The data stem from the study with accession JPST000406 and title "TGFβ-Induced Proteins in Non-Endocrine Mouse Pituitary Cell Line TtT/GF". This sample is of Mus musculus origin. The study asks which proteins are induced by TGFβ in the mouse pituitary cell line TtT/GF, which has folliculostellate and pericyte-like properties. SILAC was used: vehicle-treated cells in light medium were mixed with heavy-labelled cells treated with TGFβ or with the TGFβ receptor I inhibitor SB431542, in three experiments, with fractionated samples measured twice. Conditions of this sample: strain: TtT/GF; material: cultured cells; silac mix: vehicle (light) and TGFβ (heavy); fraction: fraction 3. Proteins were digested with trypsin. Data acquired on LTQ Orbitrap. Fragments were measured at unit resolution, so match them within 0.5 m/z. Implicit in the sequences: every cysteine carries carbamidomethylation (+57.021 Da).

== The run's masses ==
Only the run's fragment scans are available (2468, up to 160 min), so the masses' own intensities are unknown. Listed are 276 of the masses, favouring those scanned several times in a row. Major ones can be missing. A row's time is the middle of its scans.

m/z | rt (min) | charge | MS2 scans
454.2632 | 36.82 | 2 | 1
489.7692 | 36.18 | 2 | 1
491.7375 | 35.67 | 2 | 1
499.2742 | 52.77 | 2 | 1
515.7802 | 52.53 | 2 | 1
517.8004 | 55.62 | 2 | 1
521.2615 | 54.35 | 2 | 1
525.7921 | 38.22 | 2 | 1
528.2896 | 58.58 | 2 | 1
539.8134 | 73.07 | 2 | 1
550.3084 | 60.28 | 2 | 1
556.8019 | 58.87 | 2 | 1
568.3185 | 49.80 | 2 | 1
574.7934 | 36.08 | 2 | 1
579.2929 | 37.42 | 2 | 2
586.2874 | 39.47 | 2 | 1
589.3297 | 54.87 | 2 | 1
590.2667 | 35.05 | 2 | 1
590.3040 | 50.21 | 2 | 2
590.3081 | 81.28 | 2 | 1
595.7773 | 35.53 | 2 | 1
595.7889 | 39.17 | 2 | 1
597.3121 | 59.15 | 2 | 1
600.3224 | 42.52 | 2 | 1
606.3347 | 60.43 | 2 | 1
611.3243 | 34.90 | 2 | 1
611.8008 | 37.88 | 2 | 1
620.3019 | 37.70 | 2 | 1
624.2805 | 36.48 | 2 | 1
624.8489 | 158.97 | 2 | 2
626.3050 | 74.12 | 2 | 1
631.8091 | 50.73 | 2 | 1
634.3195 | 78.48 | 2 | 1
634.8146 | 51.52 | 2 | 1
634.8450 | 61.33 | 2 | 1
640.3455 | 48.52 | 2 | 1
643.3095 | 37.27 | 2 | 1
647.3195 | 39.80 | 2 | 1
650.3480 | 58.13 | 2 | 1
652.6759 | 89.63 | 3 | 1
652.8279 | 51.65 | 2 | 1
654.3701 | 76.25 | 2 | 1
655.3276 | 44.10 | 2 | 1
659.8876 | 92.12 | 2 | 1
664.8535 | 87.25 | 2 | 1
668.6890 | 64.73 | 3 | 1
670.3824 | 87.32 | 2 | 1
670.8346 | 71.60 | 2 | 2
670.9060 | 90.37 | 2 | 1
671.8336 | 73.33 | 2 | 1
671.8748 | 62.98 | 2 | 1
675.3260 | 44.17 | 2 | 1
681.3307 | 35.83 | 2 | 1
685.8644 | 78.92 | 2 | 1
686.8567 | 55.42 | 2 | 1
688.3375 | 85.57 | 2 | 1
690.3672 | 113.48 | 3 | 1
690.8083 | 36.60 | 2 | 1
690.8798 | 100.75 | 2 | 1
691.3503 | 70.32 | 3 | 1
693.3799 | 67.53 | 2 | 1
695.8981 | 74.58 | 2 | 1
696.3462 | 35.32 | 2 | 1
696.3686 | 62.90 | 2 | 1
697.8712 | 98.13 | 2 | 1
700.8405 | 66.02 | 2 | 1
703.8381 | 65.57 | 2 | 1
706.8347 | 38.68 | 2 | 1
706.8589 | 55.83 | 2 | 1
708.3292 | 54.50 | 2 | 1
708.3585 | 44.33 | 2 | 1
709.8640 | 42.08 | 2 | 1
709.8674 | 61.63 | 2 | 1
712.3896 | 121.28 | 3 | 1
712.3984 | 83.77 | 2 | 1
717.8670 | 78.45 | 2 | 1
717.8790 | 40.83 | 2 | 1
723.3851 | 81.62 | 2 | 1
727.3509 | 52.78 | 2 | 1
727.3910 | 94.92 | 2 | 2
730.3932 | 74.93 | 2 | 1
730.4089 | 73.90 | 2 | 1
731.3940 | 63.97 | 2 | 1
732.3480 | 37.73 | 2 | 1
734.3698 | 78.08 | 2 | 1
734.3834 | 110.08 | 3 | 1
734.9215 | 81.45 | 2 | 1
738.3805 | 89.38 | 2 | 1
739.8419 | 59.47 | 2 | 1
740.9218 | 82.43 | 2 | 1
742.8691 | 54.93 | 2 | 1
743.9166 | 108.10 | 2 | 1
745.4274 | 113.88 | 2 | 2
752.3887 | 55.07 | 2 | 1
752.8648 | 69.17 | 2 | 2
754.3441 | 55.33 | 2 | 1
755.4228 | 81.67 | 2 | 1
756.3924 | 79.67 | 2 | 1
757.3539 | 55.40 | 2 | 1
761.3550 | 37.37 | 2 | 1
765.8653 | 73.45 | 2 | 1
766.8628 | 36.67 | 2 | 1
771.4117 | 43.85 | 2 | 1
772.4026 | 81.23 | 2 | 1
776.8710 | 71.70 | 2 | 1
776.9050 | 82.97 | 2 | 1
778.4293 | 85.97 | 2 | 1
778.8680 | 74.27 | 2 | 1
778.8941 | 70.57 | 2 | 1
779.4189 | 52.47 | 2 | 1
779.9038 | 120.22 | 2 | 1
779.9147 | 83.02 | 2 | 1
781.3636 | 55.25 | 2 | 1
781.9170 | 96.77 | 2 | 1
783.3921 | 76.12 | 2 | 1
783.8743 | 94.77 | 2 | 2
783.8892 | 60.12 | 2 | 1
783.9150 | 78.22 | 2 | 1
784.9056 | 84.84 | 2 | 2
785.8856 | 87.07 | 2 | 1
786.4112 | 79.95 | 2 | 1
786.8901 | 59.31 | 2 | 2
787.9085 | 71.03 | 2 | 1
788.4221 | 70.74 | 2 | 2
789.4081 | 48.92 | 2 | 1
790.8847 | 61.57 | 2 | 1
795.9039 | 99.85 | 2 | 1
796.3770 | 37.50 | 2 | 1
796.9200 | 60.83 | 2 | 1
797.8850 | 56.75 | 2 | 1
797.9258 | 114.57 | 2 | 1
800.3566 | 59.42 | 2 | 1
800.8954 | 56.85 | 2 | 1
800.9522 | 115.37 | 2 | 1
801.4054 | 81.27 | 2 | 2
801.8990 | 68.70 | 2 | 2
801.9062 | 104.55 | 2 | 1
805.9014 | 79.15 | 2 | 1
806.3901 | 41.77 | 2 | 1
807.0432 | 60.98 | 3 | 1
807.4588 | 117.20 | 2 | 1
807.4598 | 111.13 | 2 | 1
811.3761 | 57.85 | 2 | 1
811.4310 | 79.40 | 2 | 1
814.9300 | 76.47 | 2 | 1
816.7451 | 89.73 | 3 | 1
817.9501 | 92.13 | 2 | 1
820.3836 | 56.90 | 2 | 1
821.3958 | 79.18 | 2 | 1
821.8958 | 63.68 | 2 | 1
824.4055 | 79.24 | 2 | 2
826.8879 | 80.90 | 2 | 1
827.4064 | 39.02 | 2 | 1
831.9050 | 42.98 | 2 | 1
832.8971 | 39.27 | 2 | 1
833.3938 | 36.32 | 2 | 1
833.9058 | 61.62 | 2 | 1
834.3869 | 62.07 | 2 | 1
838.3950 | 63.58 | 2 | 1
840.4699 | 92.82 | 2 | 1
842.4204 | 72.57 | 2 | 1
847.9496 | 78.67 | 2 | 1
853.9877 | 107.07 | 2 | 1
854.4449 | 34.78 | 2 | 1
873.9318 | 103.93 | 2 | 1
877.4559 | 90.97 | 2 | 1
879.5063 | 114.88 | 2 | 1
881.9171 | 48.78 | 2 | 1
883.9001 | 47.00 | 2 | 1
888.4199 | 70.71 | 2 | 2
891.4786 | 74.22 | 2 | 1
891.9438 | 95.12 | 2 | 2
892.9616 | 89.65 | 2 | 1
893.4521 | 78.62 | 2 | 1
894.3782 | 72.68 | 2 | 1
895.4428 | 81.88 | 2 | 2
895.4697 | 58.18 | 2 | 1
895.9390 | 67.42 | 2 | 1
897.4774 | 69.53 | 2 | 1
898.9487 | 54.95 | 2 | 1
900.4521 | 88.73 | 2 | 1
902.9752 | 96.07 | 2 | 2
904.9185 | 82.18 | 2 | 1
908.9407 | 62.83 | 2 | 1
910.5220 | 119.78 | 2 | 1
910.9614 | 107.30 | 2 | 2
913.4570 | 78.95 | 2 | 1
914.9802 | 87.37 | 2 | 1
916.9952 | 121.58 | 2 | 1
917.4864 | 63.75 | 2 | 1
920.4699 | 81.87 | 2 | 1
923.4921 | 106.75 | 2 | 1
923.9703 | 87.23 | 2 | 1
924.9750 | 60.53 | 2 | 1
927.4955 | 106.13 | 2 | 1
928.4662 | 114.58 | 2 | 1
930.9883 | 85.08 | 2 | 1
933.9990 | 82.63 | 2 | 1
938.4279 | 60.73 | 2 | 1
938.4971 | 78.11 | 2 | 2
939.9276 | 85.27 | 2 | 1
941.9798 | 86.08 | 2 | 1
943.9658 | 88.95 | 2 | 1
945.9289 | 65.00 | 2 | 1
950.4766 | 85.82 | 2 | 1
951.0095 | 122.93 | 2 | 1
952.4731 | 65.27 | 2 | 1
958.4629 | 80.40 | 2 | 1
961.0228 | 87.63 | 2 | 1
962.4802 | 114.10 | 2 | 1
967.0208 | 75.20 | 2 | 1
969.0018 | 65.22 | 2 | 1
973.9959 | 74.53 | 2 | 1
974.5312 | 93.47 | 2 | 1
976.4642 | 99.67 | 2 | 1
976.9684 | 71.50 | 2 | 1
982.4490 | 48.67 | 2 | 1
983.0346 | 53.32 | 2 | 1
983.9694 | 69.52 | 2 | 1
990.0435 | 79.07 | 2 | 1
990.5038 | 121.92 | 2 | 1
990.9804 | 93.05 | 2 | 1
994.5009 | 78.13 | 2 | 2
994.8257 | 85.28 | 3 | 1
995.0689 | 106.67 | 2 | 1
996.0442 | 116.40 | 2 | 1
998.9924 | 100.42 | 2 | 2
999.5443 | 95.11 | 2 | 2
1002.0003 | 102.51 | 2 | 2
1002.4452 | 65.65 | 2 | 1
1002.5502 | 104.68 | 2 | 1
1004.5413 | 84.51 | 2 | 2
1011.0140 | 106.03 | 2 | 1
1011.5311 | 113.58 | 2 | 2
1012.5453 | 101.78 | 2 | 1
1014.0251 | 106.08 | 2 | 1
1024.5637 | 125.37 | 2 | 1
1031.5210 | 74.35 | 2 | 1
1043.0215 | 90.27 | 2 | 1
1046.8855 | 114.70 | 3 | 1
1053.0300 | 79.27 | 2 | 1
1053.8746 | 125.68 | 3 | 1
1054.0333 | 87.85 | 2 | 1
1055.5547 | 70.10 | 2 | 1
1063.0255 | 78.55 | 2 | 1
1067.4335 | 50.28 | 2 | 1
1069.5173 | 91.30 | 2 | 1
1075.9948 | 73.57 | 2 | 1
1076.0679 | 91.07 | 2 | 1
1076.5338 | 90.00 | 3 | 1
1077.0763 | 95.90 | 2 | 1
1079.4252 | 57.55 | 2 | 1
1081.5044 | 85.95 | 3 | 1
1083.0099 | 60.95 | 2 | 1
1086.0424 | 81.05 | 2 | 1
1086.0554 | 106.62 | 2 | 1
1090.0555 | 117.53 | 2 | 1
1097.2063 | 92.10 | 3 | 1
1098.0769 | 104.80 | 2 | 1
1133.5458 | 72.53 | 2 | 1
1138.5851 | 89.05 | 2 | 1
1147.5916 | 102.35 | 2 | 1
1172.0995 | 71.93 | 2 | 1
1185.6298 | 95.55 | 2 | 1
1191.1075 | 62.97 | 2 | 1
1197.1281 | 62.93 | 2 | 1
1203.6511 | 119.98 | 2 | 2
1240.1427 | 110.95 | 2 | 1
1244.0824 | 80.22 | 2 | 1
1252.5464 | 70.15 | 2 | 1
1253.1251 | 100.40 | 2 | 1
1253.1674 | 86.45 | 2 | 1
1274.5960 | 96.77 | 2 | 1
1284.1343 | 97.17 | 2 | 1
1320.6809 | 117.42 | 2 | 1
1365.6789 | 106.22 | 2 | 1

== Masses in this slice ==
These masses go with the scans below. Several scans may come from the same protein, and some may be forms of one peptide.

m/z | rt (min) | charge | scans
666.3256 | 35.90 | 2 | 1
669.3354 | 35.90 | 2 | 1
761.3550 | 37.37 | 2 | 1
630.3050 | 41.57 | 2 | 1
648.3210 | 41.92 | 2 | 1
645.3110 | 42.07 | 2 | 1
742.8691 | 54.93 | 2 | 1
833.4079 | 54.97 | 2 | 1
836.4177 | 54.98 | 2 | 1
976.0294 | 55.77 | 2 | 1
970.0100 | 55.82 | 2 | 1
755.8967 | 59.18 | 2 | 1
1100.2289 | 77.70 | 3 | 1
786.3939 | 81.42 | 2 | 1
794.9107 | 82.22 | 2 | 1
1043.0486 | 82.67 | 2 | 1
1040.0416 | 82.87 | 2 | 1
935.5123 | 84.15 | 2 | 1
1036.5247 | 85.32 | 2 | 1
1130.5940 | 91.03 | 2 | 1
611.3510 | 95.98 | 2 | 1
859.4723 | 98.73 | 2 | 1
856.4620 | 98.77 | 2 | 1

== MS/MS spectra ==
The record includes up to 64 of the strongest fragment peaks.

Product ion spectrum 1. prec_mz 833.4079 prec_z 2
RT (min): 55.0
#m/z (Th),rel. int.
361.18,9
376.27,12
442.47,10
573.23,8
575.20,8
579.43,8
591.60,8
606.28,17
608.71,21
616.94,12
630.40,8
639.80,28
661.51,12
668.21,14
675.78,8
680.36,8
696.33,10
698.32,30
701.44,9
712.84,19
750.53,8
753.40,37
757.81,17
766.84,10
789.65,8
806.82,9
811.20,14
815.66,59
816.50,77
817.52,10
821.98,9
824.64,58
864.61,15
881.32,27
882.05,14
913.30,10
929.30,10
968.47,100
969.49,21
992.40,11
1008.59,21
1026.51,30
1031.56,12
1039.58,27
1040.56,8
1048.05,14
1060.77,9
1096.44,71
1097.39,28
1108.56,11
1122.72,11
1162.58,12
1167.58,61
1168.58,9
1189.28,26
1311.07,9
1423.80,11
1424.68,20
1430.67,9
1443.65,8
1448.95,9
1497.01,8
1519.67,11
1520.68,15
Proposed peptide: ADALQAGASQFETSAAK
Est. probability: 0.99
Labelled peaks: y4 (376.27), y6 (606.28), b8-H2O (680.36), b8 (698.32), y7 (753.40), p-H2O^2 (824.64), y8 (881.32), b10 (913.30), y9 (968.47), y9 13C (969.49), y10 (1039.58), y10 13C (1040.56), y11 (1096.44), y11 13C (1097.39), y12 (1167.58), y12 13C (1168.58), b15-H2O (1430.67), b16 (1519.67)

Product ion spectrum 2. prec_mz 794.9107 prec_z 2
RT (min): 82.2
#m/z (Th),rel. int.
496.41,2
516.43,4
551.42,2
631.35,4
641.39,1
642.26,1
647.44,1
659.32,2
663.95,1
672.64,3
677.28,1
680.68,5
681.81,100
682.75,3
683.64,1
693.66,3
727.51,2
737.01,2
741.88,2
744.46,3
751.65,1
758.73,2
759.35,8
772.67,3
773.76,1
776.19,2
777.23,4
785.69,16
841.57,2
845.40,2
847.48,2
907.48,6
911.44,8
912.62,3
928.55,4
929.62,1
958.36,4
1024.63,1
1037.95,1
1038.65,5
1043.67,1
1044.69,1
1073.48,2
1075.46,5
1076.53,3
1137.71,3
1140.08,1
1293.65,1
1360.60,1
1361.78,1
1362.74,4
Proposed peptide: LLPQVMYLDGYDR[Label:13C(6)]
Est. probability: 0.99
Labelled peaks: y4 (516.43), y5 (631.35), y11^2 (681.81), y6 (744.46), p-H2O^2 (785.69), b7 (845.40), y7 (907.48), y8 (1038.65), y9 (1137.71), y11 (1362.74)

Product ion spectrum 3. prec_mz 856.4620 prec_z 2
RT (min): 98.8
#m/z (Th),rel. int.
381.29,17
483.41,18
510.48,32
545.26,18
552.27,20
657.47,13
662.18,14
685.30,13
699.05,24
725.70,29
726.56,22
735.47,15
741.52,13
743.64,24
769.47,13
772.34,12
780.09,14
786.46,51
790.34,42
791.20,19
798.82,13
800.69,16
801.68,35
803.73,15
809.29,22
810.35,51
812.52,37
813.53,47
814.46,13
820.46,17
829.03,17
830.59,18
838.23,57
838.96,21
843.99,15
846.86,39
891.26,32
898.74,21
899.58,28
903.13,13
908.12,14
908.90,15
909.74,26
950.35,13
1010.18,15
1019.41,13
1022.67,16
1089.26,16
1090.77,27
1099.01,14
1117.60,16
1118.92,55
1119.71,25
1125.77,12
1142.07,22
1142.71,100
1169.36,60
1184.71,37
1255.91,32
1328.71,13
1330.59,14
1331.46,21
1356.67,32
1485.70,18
Proposed peptide: LLETIDQLYLEYAK
Est. probability: 0.99
Labelled peaks: y3 (381.29), y4 (510.48), a6 (657.47), b6 (685.30), y12^2 (743.64), y6-NH3 (769.47), y6 (786.46), b7 (813.53), b7 13C (814.46), y7 (899.58), y9 (1142.71), b10-H2O (1184.71), y10 (1255.91), y11 (1356.67), y12 (1485.70)

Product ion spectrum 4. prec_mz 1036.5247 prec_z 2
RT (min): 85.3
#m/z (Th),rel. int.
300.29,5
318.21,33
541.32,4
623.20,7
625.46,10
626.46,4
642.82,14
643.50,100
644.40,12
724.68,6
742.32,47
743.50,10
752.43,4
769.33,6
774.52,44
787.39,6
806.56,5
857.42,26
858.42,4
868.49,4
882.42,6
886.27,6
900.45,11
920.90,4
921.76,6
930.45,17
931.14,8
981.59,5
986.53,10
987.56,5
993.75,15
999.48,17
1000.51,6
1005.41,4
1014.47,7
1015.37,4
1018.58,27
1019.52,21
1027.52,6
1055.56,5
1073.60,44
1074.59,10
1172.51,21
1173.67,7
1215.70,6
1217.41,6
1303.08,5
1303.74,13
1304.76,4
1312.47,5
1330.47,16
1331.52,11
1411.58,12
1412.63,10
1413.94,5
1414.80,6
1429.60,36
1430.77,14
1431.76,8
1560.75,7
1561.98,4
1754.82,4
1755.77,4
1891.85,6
Proposed peptide: IVGELEQMVSEDVPLDHR[Label:13C(6)]
Est. probability: 0.99
Labelled peaks: y2-H2O (300.29), y2 (318.21), b6-H2O (623.20), y5-H2O (625.46), y5-H2O 13C (626.46), y5 (643.50), y5 13C (644.40), y6 (742.32), y6 13C (743.50), b7-NH3 (752.43), b7 (769.33), y7 (857.42), y7 13C (858.42), b8-H2O (882.42), b8 (900.45), y16^2 (930.45), b9-H2O (981.59), y8 (986.53), y8 13C (987.56), b9 (999.48), b9 13C (1000.51), p-H2O^2 (1027.52), y9-H2O (1055.56), y9 (1073.60), y9 13C (1074.59), y10 (1172.51), y10 13C (1173.67), b11 (1215.70), y11 (1303.74), y11 13C (1304.76), b12-H2O (1312.47), b12 (1330.47), b12 13C (1331.52), b13-H2O (1411.58), b13 (1429.60), b13 13C (1430.77), y13 (1560.75), b16 (1754.82), b16 13C (1755.77), b17 (1891.85)

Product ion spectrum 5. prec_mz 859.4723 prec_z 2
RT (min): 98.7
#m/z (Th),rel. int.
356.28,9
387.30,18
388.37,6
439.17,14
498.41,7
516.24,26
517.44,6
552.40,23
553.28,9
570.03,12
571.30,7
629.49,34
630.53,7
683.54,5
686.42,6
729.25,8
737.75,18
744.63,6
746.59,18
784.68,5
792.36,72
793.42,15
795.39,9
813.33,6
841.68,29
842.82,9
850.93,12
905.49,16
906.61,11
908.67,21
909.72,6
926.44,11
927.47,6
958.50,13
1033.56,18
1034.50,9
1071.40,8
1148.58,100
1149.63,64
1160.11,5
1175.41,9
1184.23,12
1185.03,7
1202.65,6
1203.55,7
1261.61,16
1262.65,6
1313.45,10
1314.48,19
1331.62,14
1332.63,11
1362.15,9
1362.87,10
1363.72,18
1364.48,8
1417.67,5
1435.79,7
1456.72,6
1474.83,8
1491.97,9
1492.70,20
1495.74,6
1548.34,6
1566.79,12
Relative to scan 3, the neutral mass is about 6.02 Da heavier. The peaks in common include that scan's b7. Shifted by that mass: scan 3's y3 to 387.30, y4 to 516.24, y6 to 792.36, y7 to 905.49, y9 to 1148.58.
Proposed peptide: LLETIDQLYLEYAK[Label:13C(6)]
Est. probability: 0.99
Labelled peaks: b3 (356.28), y3 (387.30), y3 13C (388.37), b4-H2O (439.17), y4 (516.24), b5-H2O (552.40), b5-H2O 13C (553.28), y5 (629.49), y5 13C (630.53), y12^2 (746.59), y6 (792.36), y6 13C (793.42), b7-H2O (795.39), b7 (813.33), y7 (905.49), y7 13C (906.61), b8 (926.44), b8 13C (927.47), y8 (1033.56), y8 13C (1034.50), y9 (1148.58), y9 13C (1149.63), b10 (1202.65), y10 (1261.61), y10 13C (1262.65), b11 (1331.62), b11 13C (1332.63), y11 (1362.87), y12-NH3 (1474.83)

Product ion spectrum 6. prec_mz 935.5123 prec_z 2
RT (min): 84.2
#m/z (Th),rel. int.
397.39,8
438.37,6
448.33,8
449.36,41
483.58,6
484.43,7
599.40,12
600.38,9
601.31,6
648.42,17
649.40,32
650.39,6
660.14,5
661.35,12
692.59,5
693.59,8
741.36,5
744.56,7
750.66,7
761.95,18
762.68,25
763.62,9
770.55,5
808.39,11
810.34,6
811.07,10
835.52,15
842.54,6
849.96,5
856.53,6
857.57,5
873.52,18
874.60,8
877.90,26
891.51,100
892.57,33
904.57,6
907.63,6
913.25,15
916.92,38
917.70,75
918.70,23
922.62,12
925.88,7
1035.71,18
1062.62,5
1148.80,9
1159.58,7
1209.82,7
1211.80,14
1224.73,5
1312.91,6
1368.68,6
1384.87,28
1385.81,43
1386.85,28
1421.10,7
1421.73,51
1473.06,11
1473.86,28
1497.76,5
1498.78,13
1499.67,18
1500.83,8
Proposed peptide: DK[Label:13C(6)]FPEVIINFPDPAQK[Label:13C(6)]
Est. probability: 0.99
Labelled peaks: b3 (397.39), y4 (449.36), y6 (661.35), y7 (808.39), y14^2 (811.07), b7 (835.52), y8-H2O (904.57), y8 (922.62), y9 (1035.71), b9 (1062.62), y10 (1148.80), b10 (1209.82), b12 (1421.73), y13 (1473.86)

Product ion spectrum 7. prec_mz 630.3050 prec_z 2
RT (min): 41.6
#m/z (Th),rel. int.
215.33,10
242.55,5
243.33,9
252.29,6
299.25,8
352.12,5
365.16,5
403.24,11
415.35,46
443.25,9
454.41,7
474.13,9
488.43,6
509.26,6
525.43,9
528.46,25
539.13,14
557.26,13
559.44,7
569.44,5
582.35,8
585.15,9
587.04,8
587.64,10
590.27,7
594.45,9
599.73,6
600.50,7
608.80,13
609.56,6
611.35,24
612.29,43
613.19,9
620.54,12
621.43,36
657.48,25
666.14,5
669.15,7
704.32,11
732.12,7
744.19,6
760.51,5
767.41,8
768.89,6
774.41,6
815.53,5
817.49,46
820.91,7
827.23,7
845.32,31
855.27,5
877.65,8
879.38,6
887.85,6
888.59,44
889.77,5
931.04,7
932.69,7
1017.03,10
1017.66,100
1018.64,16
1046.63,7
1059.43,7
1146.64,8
Proposed peptide: IEEACEIYAR[Label:13C(6)]
Est. probability: 0.99
Labelled peaks: a2 (215.33), b2 (243.33), y2 (252.29), y3 (415.35), b4 (443.25), y4 (528.46), p-H2O^2 (621.43), y5 (657.48), y6 (817.49), b7 (845.32), y7 (888.59), y7 13C (889.77), y8 (1017.66), y8 13C (1018.64), y9 (1146.64)

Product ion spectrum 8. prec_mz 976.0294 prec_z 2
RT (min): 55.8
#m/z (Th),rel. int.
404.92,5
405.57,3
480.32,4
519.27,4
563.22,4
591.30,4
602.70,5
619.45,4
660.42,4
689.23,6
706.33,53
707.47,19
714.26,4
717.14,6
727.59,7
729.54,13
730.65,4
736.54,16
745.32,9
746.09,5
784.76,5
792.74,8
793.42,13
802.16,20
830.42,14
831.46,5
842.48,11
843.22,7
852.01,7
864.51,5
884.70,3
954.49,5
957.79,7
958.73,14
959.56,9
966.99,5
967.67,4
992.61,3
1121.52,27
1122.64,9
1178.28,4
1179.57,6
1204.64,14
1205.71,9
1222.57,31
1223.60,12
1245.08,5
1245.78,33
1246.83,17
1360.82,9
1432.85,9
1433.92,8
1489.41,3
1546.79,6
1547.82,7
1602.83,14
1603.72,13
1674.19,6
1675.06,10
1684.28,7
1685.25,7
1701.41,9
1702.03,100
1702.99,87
Proposed peptide: R[Label:13C(6)]LEGEDSAQETPIGLVPK[Label:13C(6)]
Est. probability: 0.99
Labelled peaks: y9^2 (480.32), y5 (519.27), b5 (591.30), b6-NH3 (689.23), b6 (706.33), b6 13C (707.47), y7 (729.54), y7 13C (730.65), y14-H2O^2 or b14-H2O^2 (736.54), y14^2 or b14^2 (745.32), b7 (793.42), b15^2 (802.16), y8 (830.42), y8 13C (831.46), b16-H2O^2 (842.48), b8 (864.51), y9 (959.56), p-H2O^2 (966.99), b9 (992.61), b10 (1121.52), b10 13C (1122.64), b11-H2O (1204.64), b11-H2O 13C (1205.71), b11 (1222.57), b11 13C (1223.60), y12 (1245.78), y12 13C (1246.83), y13 (1360.82), b13 (1432.85), b13 13C (1433.92), y15 (1546.79), y15 13C (1547.82), b15 (1602.83), b15 13C (1603.72), b16 (1702.03), b16 13C (1702.99)

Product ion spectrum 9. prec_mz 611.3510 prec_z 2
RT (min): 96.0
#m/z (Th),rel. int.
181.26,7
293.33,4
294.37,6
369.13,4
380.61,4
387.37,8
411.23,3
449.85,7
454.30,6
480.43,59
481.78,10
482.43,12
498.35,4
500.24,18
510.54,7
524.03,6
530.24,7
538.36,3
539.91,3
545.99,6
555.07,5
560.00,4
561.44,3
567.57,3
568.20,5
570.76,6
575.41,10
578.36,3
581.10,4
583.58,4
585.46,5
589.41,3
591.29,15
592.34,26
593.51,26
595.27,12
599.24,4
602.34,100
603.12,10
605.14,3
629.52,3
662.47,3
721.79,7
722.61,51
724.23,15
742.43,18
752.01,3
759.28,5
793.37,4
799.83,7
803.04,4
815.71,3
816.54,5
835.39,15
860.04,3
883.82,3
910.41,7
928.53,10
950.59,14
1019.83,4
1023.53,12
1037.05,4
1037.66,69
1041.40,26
Proposed peptide: LASDLLEWIR[Label:13C(6)]
Est. probability: 0.99
Labelled peaks: y1 (181.26), y2 (294.37), b4-H2O (369.13), b4 (387.37), y3 (480.43), b5-H2O (482.43), b5 (500.24), y4-H2O (591.29), y4-NH3 (592.34), b6-H2O (595.27), p-H2O^2 (602.34), y5 (722.61), b7 (742.43), y6 (835.39), b8-H2O (910.41), b8 (928.53), y7 (950.59), b9-H2O (1023.53), y8 (1037.66), b9 (1041.40)

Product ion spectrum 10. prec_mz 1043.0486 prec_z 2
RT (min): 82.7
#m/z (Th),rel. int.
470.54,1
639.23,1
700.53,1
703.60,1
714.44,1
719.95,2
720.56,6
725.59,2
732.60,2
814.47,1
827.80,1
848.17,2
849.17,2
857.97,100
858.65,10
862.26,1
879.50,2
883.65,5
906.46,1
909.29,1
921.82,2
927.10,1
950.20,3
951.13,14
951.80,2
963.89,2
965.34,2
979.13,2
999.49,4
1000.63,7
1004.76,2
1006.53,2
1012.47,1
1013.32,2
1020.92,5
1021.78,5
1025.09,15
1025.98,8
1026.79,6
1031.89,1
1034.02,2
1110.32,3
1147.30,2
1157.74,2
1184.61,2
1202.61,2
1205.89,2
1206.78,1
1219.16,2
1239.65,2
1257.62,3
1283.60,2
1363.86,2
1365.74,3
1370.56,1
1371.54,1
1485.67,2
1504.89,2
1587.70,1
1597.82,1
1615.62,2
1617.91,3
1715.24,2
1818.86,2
Proposed peptide: IAWPPPAELGGSGSALEEGIK[Label:13C(6)]
Est. probability: 0.35
Other candidates: KEVIM[Oxidation]GRPGTVWTNVEPR [0.10]
Labelled peaks (best match): y18^2 (857.97), y19^2 (951.13), y17 (1617.91)

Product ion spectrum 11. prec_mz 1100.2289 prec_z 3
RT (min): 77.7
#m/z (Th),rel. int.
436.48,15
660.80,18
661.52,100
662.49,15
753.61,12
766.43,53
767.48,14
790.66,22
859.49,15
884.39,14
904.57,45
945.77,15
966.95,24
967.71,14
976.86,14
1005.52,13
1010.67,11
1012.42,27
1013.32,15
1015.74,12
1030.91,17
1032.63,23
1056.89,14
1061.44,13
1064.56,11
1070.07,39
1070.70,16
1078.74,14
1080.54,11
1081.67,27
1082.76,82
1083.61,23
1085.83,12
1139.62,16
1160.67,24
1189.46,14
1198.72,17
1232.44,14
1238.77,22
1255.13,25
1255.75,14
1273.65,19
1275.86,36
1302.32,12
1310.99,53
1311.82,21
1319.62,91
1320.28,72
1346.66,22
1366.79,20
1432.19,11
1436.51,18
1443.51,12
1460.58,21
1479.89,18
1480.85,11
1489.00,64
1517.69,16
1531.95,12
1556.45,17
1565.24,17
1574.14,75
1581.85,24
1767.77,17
Proposed peptide: K[Label:13C(6)]PPVPLDWAEVQSQGEANADQQNEPQLGLK[Label:13C(6)]
Est. probability: 0.99
Labelled peaks: y4 (436.48), y6 (661.52), y6 13C (662.49), b7 (753.61), y14^2 (766.43), y7 (790.66), y16^2 (859.49), b16^2 (884.39), y8 (904.57), y18^2 (966.95), b9 (1010.67), b19^2 (1012.42), y19^2 (1030.91), y9 (1032.63), b20^2 (1070.07), y20^2 (1080.54), b10 (1139.62), y10 (1160.67), b11 (1238.77), b23^2 (1255.13), y23^2 (1273.65), y11 (1275.86), b24^2 (1319.62), y12 (1346.66), b12 (1366.79), b26^2 (1432.19), y26^2 (1436.51), b27-H2O^2 (1479.89), b27^2 (1489.00), b28^2 (1517.69), y14 (1531.95), b29^2 (1574.14), b14 (1581.85)

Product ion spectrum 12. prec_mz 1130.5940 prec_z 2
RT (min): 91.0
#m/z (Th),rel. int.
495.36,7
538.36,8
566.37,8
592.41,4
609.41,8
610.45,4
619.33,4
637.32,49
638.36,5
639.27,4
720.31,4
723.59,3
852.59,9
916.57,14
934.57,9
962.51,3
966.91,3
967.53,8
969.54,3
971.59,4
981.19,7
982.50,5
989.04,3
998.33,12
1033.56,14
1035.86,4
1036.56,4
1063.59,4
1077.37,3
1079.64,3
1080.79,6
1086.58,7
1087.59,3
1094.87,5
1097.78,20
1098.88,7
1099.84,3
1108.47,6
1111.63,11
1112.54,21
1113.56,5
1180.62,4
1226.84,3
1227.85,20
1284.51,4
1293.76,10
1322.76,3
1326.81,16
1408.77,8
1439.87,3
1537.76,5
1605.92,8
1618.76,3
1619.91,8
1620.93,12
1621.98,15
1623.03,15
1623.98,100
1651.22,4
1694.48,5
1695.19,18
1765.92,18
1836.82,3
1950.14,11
Proposed peptide: VAEEHAPSIVFIDEIDAIGTK[Label:13C(6)]
Est. probability: 0.99
Labelled peaks: y5 (495.36), a5 (538.36), b5 (566.37), y6-H2O (592.41), a6 (609.41), y6 (610.45), b6-H2O (619.33), b6 (637.32), b6 13C (638.36), y7 (723.59), y8 (852.59), b9-H2O (916.57), b9 (934.57), y9 (967.53), y18^2 (981.19), b10 (1033.56), y10-NH3 (1063.59), y10 (1080.79), b11 (1180.62), y11 (1227.85), b12 (1293.76), y12 (1326.81), b13 (1408.77), y13 (1439.87), b14 (1537.76), y15-H2O (1605.92), y15 (1623.98), y16 (1695.19), b16 (1765.92), b18 (1950.14)

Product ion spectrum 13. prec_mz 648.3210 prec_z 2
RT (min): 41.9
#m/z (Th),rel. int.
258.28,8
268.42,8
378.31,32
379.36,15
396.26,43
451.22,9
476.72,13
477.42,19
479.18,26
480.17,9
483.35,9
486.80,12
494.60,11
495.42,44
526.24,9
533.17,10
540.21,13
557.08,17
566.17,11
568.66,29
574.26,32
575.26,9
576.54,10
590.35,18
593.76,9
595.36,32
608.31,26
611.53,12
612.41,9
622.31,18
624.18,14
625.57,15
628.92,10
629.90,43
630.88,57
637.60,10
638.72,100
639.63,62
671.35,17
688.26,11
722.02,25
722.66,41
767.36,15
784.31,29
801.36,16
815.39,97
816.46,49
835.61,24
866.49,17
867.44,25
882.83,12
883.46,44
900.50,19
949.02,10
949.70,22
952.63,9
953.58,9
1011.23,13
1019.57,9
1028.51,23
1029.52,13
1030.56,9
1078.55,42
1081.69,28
Proposed peptide: GCENLNLVQDK[Label:13C(6)]
Est. probability: 0.99
Labelled peaks: y3 (396.26), y4 (495.42), b5 (574.26), b5 13C (575.26), y5-H2O (590.35), y5 (608.31), b6-NH3 (671.35), b6 (688.26), y6 (722.66), b7-NH3 (784.31), b7 (801.36), y7 (835.61), b8 (900.50), y8 (949.70), b9 (1028.51), b9 13C (1029.52), y9 (1078.55)

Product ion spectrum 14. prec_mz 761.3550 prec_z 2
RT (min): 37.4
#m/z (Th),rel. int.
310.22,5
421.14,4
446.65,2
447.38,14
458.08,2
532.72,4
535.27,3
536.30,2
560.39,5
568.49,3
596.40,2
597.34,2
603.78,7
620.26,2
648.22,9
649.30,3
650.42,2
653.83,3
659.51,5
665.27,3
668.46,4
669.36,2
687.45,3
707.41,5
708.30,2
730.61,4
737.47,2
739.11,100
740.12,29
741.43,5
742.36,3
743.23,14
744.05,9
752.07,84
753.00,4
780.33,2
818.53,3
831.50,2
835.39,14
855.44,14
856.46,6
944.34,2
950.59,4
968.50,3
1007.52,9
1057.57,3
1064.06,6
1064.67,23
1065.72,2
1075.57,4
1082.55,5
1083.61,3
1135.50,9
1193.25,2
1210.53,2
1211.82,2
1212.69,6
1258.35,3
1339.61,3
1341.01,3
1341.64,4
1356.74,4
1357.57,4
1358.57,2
Proposed peptide: GEEAAGGDQFIHER[Label:13C(6)]
Est. probability: 0.99
Labelled peaks: y2 (310.22), y3 (447.38), y4 (560.39), y10^2 (568.49), y12^2 (668.46), b8 (687.45), y5 (707.41), y5 13C (708.30), p-H2O^2 (752.07), y6-NH3 (818.53), y6 (835.39), b10-H2O (944.34), y7 (950.59), y8 (1007.52), b11-H2O (1057.57), y9 (1064.67), y9 13C (1065.72), b11 (1075.57), y10 (1135.50), b12 (1212.69), b13 (1341.64)

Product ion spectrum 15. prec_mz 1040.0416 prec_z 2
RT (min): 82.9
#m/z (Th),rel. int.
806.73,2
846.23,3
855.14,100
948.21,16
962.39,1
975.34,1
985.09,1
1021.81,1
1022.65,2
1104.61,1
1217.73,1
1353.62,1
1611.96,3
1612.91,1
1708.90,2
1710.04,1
Proposed peptide: IAWPPPAELGGSGSALEEGIK
Est. probability: 0.90
Labelled peaks: y18^2 (855.14), y19^2 (948.21), y17 (1611.96), y17 13C (1612.91), y18 (1708.90), y18 13C (1710.04)

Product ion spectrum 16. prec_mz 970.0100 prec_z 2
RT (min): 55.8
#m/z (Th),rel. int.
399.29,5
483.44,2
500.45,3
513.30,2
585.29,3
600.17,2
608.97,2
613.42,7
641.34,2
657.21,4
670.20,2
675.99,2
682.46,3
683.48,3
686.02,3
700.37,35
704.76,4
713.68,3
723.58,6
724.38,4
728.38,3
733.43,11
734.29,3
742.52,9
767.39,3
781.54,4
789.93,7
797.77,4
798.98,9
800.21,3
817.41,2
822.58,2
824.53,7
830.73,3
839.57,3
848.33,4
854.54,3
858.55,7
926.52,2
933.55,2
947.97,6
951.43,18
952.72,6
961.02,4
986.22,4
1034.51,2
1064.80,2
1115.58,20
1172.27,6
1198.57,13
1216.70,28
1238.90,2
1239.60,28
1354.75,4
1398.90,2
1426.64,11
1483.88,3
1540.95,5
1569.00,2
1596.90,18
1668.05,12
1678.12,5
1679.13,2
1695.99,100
Proposed peptide: RLEGEDSAQETPIGLVPK
Est. probability: 0.99
Labelled peaks: b3 (399.29), y5 (513.30), b5 (585.29), b6-H2O (682.46), b6-NH3 (683.48), b6 (700.37), y7 (723.58), y14-H2O^2 or b14-H2O^2 (733.43), y14^2 or b14^2 (742.52), b15^2 (798.98), y8 (824.53), b8 (858.55), y10-NH3 (1064.80), b10 (1115.58), b11-H2O (1198.57), b11 (1216.70), y12 (1239.60), y13 (1354.75), b13 (1426.64), y15 (1540.95), b15 (1596.90), a16 (1668.05), b16 (1695.99)

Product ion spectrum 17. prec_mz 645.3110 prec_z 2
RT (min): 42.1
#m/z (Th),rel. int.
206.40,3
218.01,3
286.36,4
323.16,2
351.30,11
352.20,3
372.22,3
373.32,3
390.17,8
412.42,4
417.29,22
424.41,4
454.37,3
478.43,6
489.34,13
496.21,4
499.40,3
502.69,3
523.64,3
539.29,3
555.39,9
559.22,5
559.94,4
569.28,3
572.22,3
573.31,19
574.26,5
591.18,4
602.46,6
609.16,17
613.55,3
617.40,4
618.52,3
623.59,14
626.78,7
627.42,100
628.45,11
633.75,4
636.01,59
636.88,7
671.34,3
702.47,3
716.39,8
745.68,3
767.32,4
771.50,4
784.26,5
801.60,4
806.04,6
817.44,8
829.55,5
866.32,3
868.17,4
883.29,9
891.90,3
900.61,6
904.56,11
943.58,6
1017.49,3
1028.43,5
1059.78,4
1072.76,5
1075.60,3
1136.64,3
Relative to scan 13, the neutral mass is about 6.02 Da lighter. Recurring here: that scan's b7, b8 and b9. Moved by the same mass: scan 13's y3 to 390.17, y4 to 489.34, y5 to 602.46, y6 to 716.39, y7 to 829.55.
Proposed peptide: GCENLNLVQDK
Est. probability: 0.99
Labelled peaks: b2 (218.01), y3-H2O (372.22), y3 (390.17), y4 (489.34), y5 (602.46), p-H2O^2 (636.01), b6-NH3 (671.34), y6 (716.39), b7 (801.60), y7 (829.55), b8-NH3 (883.29), b8 (900.61), y8 (943.58), b9 (1028.43), y9 (1072.76)

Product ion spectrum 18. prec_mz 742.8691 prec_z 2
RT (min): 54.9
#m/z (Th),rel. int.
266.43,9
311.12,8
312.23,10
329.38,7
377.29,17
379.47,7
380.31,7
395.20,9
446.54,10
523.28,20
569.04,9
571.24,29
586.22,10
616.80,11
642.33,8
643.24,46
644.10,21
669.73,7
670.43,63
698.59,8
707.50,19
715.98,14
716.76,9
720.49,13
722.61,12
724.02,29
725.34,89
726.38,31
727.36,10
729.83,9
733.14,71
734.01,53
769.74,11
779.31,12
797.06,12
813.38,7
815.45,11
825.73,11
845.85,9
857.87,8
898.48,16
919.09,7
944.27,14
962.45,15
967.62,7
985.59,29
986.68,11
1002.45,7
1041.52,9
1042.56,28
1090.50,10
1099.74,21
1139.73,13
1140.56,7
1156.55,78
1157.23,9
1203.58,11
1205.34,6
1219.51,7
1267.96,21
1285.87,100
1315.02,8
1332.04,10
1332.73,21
Proposed peptide: AQEGGGSEVFQELK[Label:13C(6)]
Est. probability: 0.99
Labelled peaks: y2 (266.43), b3-H2O (311.12), b3-NH3 (312.23), b3 (329.38), y3-H2O (377.29), y3 (395.20), y4 (523.28), y12^2 (643.24), y5 (670.43), y13^2 (707.50), b9 (815.45), y7 (898.48), b10 (962.45), y8-H2O (967.62), y8 (985.59), y8 13C (986.68), y9 (1042.56), b11 (1090.50), y10 (1099.74), y11 (1156.55), b12 (1219.51), y12 (1285.87), b13 (1332.73)

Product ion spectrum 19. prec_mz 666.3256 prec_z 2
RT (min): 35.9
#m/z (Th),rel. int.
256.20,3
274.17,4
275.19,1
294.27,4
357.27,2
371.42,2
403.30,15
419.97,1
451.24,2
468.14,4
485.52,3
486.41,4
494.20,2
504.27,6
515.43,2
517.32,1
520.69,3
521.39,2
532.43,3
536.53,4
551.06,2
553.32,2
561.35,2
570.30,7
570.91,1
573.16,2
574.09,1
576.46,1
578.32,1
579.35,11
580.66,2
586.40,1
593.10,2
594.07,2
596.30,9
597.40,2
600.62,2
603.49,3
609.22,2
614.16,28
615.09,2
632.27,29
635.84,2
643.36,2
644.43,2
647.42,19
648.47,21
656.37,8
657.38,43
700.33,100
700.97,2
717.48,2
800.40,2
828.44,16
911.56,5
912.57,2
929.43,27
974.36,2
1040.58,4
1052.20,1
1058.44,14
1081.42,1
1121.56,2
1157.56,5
Proposed peptide: SSVETQPAEEVR
Est. probability: 0.99
Labelled peaks: y3 or b4 (403.30), b5 (504.27), y4 (532.43), y10^2 (579.35), y5 (603.49), b6-H2O or y11-H2O^2 (614.16), b6 (632.27), p-H2O^2 (657.38), y6 (700.33), b8 (800.40), y7 (828.44), b9 or y8 (929.43), b10 or y9 (1058.44)

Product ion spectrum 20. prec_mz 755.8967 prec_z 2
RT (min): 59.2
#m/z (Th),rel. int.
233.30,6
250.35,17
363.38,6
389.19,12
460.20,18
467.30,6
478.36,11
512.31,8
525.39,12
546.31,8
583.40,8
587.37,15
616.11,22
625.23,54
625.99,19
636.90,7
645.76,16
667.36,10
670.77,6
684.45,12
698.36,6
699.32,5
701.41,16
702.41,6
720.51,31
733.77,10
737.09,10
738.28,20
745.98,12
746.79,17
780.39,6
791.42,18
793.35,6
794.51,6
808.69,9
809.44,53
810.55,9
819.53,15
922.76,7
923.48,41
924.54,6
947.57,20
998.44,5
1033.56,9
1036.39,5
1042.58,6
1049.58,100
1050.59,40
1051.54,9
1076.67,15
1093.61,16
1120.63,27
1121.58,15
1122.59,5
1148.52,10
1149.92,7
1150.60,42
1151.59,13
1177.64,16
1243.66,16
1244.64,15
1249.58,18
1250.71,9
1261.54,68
Proposed peptide: GYLTEQVNQDLPK[Label:13C(6)]
Est. probability: 0.99
Labelled peaks: y2-NH3 (233.30), y2 (250.35), y3 (363.38), y4 (478.36), b5-H2O (546.31), y11-H2O^2 (636.90), y6 (720.51), p-H2O^2 (746.79), b7 (791.42), y7 (819.53), y8 (947.57), b9 (1033.56), y9 (1076.67), b10 (1148.52), y10 (1177.64), b11-H2O (1243.66), b11 (1261.54)

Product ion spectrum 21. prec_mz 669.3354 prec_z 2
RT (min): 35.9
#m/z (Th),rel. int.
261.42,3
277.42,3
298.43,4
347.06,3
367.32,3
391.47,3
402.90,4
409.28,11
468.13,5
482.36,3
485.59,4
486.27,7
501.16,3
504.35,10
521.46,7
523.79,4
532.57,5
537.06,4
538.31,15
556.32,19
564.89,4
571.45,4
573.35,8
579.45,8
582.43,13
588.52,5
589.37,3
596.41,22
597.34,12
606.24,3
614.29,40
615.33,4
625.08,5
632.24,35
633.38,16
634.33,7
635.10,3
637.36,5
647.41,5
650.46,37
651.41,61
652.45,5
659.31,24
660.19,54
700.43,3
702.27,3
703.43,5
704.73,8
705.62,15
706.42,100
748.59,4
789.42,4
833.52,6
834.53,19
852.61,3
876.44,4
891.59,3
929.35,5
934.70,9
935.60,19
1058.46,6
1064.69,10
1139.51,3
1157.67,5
Relative to scan 19, the neutral mass is about 6.02 Da heavier. Shared peaks include that scan's b5 and b6. Moved by the same mass, divided by the ion's charge: that scan's y4 to 538.31, y6 to 706.42, y7 to 834.53, y10^2 to 582.43.
Proposed peptide: SSVETQPAEEVR[Label:13C(6)]
Est. probability: 0.99
Labelled peaks: y3 (409.28), b5-H2O (486.27), b5 (504.35), y4 (538.31), y10^2 (582.43), b6-H2O (614.29), b6 (632.24), b6 13C (633.38), p-H2O^2 (660.19), y6 (706.42), y7 (834.53), b9 (929.35), y8 (935.60), b10 (1058.46), y9 (1064.69), b11-H2O (1139.51), b11 (1157.67)

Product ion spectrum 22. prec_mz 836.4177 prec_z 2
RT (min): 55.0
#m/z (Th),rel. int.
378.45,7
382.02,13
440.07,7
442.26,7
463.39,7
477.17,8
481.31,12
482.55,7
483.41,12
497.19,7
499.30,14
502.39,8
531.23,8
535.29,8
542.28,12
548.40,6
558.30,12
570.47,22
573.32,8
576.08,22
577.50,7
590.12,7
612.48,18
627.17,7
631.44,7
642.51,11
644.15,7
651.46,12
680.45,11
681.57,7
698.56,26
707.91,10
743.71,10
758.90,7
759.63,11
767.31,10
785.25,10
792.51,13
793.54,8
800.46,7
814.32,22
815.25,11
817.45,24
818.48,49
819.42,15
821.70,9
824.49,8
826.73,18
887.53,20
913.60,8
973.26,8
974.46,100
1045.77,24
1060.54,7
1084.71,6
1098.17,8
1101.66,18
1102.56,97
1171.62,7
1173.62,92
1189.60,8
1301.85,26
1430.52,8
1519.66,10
Against scan 1, this peptide measures about 6.02 Da heavier. Shared peaks include that scan's b8, b10 and b16. Moved by the same mass: that scan's y6 to 612.48, y7 to 759.63, y8 to 887.53, y9 to 974.46, y10 to 1045.77.
Proposed peptide: ADALQAGASQFETSAAK[Label:13C(6)]
Est. probability: 0.99
Labelled peaks: b5-H2O (481.31), y5 (483.41), b5 (499.30), a6 (542.28), b6 (570.47), y6 (612.48), y13-H2O^2 (642.51), y13^2 (651.46), b8-H2O (680.45), b8 (698.56), y14^2 (707.91), y15^2 (743.71), y7 (759.63), b9 (785.25), y8 (887.53), b10 (913.60), y9 (974.46), y10 (1045.77), b11 (1060.54), y11-H2O (1084.71), y11 (1102.56), b12-H2O (1171.62), y12 (1173.62), b12 (1189.60), y13 (1301.85), b16 (1519.66)

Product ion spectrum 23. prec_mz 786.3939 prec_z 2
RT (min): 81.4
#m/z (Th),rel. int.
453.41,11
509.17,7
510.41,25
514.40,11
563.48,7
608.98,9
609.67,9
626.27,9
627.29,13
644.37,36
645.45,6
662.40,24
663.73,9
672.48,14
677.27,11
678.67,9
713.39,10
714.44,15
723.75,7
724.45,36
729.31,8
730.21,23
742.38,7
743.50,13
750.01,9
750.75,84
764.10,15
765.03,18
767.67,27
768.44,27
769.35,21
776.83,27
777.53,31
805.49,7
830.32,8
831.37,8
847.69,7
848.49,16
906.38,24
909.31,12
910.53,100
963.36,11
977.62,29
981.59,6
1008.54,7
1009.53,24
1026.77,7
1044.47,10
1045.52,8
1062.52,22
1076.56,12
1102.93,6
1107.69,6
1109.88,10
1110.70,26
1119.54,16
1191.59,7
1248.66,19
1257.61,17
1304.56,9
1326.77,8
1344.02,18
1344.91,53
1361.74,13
Proposed peptide: NISFTVWDVGGQDK[Label:13C(6)]
Est. probability: 0.99
Labelled peaks: y4 (453.41), y5 (510.41), b5 (563.48), b6-H2O (644.37), b6 (662.40), y7 (724.45), p-H2O^2 (777.53), b7-NH3 (831.37), b7 (848.49), y8 (910.53), b8 (963.36), y9 (1009.53), b9-H2O (1044.47), b9 (1062.52), y10 (1110.70), b10 (1119.54), y11 (1257.61), b12 (1304.56), y12-H2O (1326.77), y12 (1344.91)

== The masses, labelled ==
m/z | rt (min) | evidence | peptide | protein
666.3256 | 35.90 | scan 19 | SSVETQPAEEVR | Epb41l2
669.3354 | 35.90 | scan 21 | SSVETQPAEEVR[Label:13C(6)] | Epb41l2
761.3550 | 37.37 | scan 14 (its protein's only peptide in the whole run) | GEEAAGGDQFIHER[Label:13C(6)] | Dnph1 (rests on one peptide)
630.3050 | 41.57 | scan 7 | IEEACEIYAR[Label:13C(6)] | Napa
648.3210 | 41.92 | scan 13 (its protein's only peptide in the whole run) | GCENLNLVQDK[Label:13C(6)] | Nufip2 (rests on one peptide)
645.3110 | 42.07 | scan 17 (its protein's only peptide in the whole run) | GCENLNLVQDK | Nufip2 (rests on one peptide)
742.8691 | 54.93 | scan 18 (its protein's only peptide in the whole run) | AQEGGGSEVFQELK[Label:13C(6)] | Fam98a (rests on one peptide)
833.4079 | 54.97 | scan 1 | ADALQAGASQFETSAAK | Vamp3 (or a close relative)
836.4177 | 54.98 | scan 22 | ADALQAGASQFETSAAK[Label:13C(6)] | Vamp3 (or a close relative)
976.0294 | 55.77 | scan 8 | R[Label:13C(6)]LEGEDSAQETPIGLVPK[Label:13C(6)] | Pck2
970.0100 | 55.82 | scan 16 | RLEGEDSAQETPIGLVPK | Pck2
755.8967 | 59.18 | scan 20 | GYLTEQVNQDLPK[Label:13C(6)] | Pck2
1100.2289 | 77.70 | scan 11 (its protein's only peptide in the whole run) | K[Label:13C(6)]PPVPLDWAEVQSQGEANADQQNEPQLGLK[Label:13C(6)] | Uba2 (rests on one peptide)
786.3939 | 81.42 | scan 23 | NISFTVWDVGGQDK[Label:13C(6)] | Arf1 (or a close relative)
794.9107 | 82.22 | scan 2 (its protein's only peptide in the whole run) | LLPQVMYLDGYDR[Label:13C(6)] | Anp32a (rests on one peptide)
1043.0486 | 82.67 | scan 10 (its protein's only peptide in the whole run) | IAWPPPAELGGSGSALEEGIK[Label:13C(6)] (only a guess) | Lima1, if the peptide is right (rests on one peptide)
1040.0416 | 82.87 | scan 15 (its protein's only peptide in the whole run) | IAWPPPAELGGSGSALEEGIK | Lima1 (rests on one peptide)
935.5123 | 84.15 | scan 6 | DK[Label:13C(6)]FPEVIINFPDPAQK[Label:13C(6)] | Hdlbp
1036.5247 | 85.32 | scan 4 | IVGELEQMVSEDVPLDHR[Label:13C(6)] | Hdlbp
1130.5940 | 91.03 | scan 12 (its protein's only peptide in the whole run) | VAEEHAPSIVFIDEIDAIGTK[Label:13C(6)] | Psmc1 (rests on one peptide)
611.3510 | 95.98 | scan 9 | LASDLLEWIR[Label:13C(6)] | Actn1 (or a close relative)
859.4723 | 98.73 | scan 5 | LLETIDQLYLEYAK[Label:13C(6)] | Actn1
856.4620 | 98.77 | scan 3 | LLETIDQLYLEYAK | Actn1

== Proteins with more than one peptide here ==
- Scans 3, 5 and 9: 2 peptides of Alpha-actinin-1 (Actn1, Q7TPR4). These scans cover residues 282-291 and 503-516 of its 892 residues. 1 of the peptides could also come from a close relative.
- Scans 4 and 6: 2 peptides of Vigilin (Hdlbp, Q8VDJ3). These scans cover residues 535-550 and 1120-1137 of its 1268 residues.
- Scans 8, 16 and 20: 2 peptides of Phosphoenolpyruvate carboxykinase [GTP], mitochondrial (Pck2, Q8BH04). These scans cover residues 561-578 and 612-624 of its 640 residues.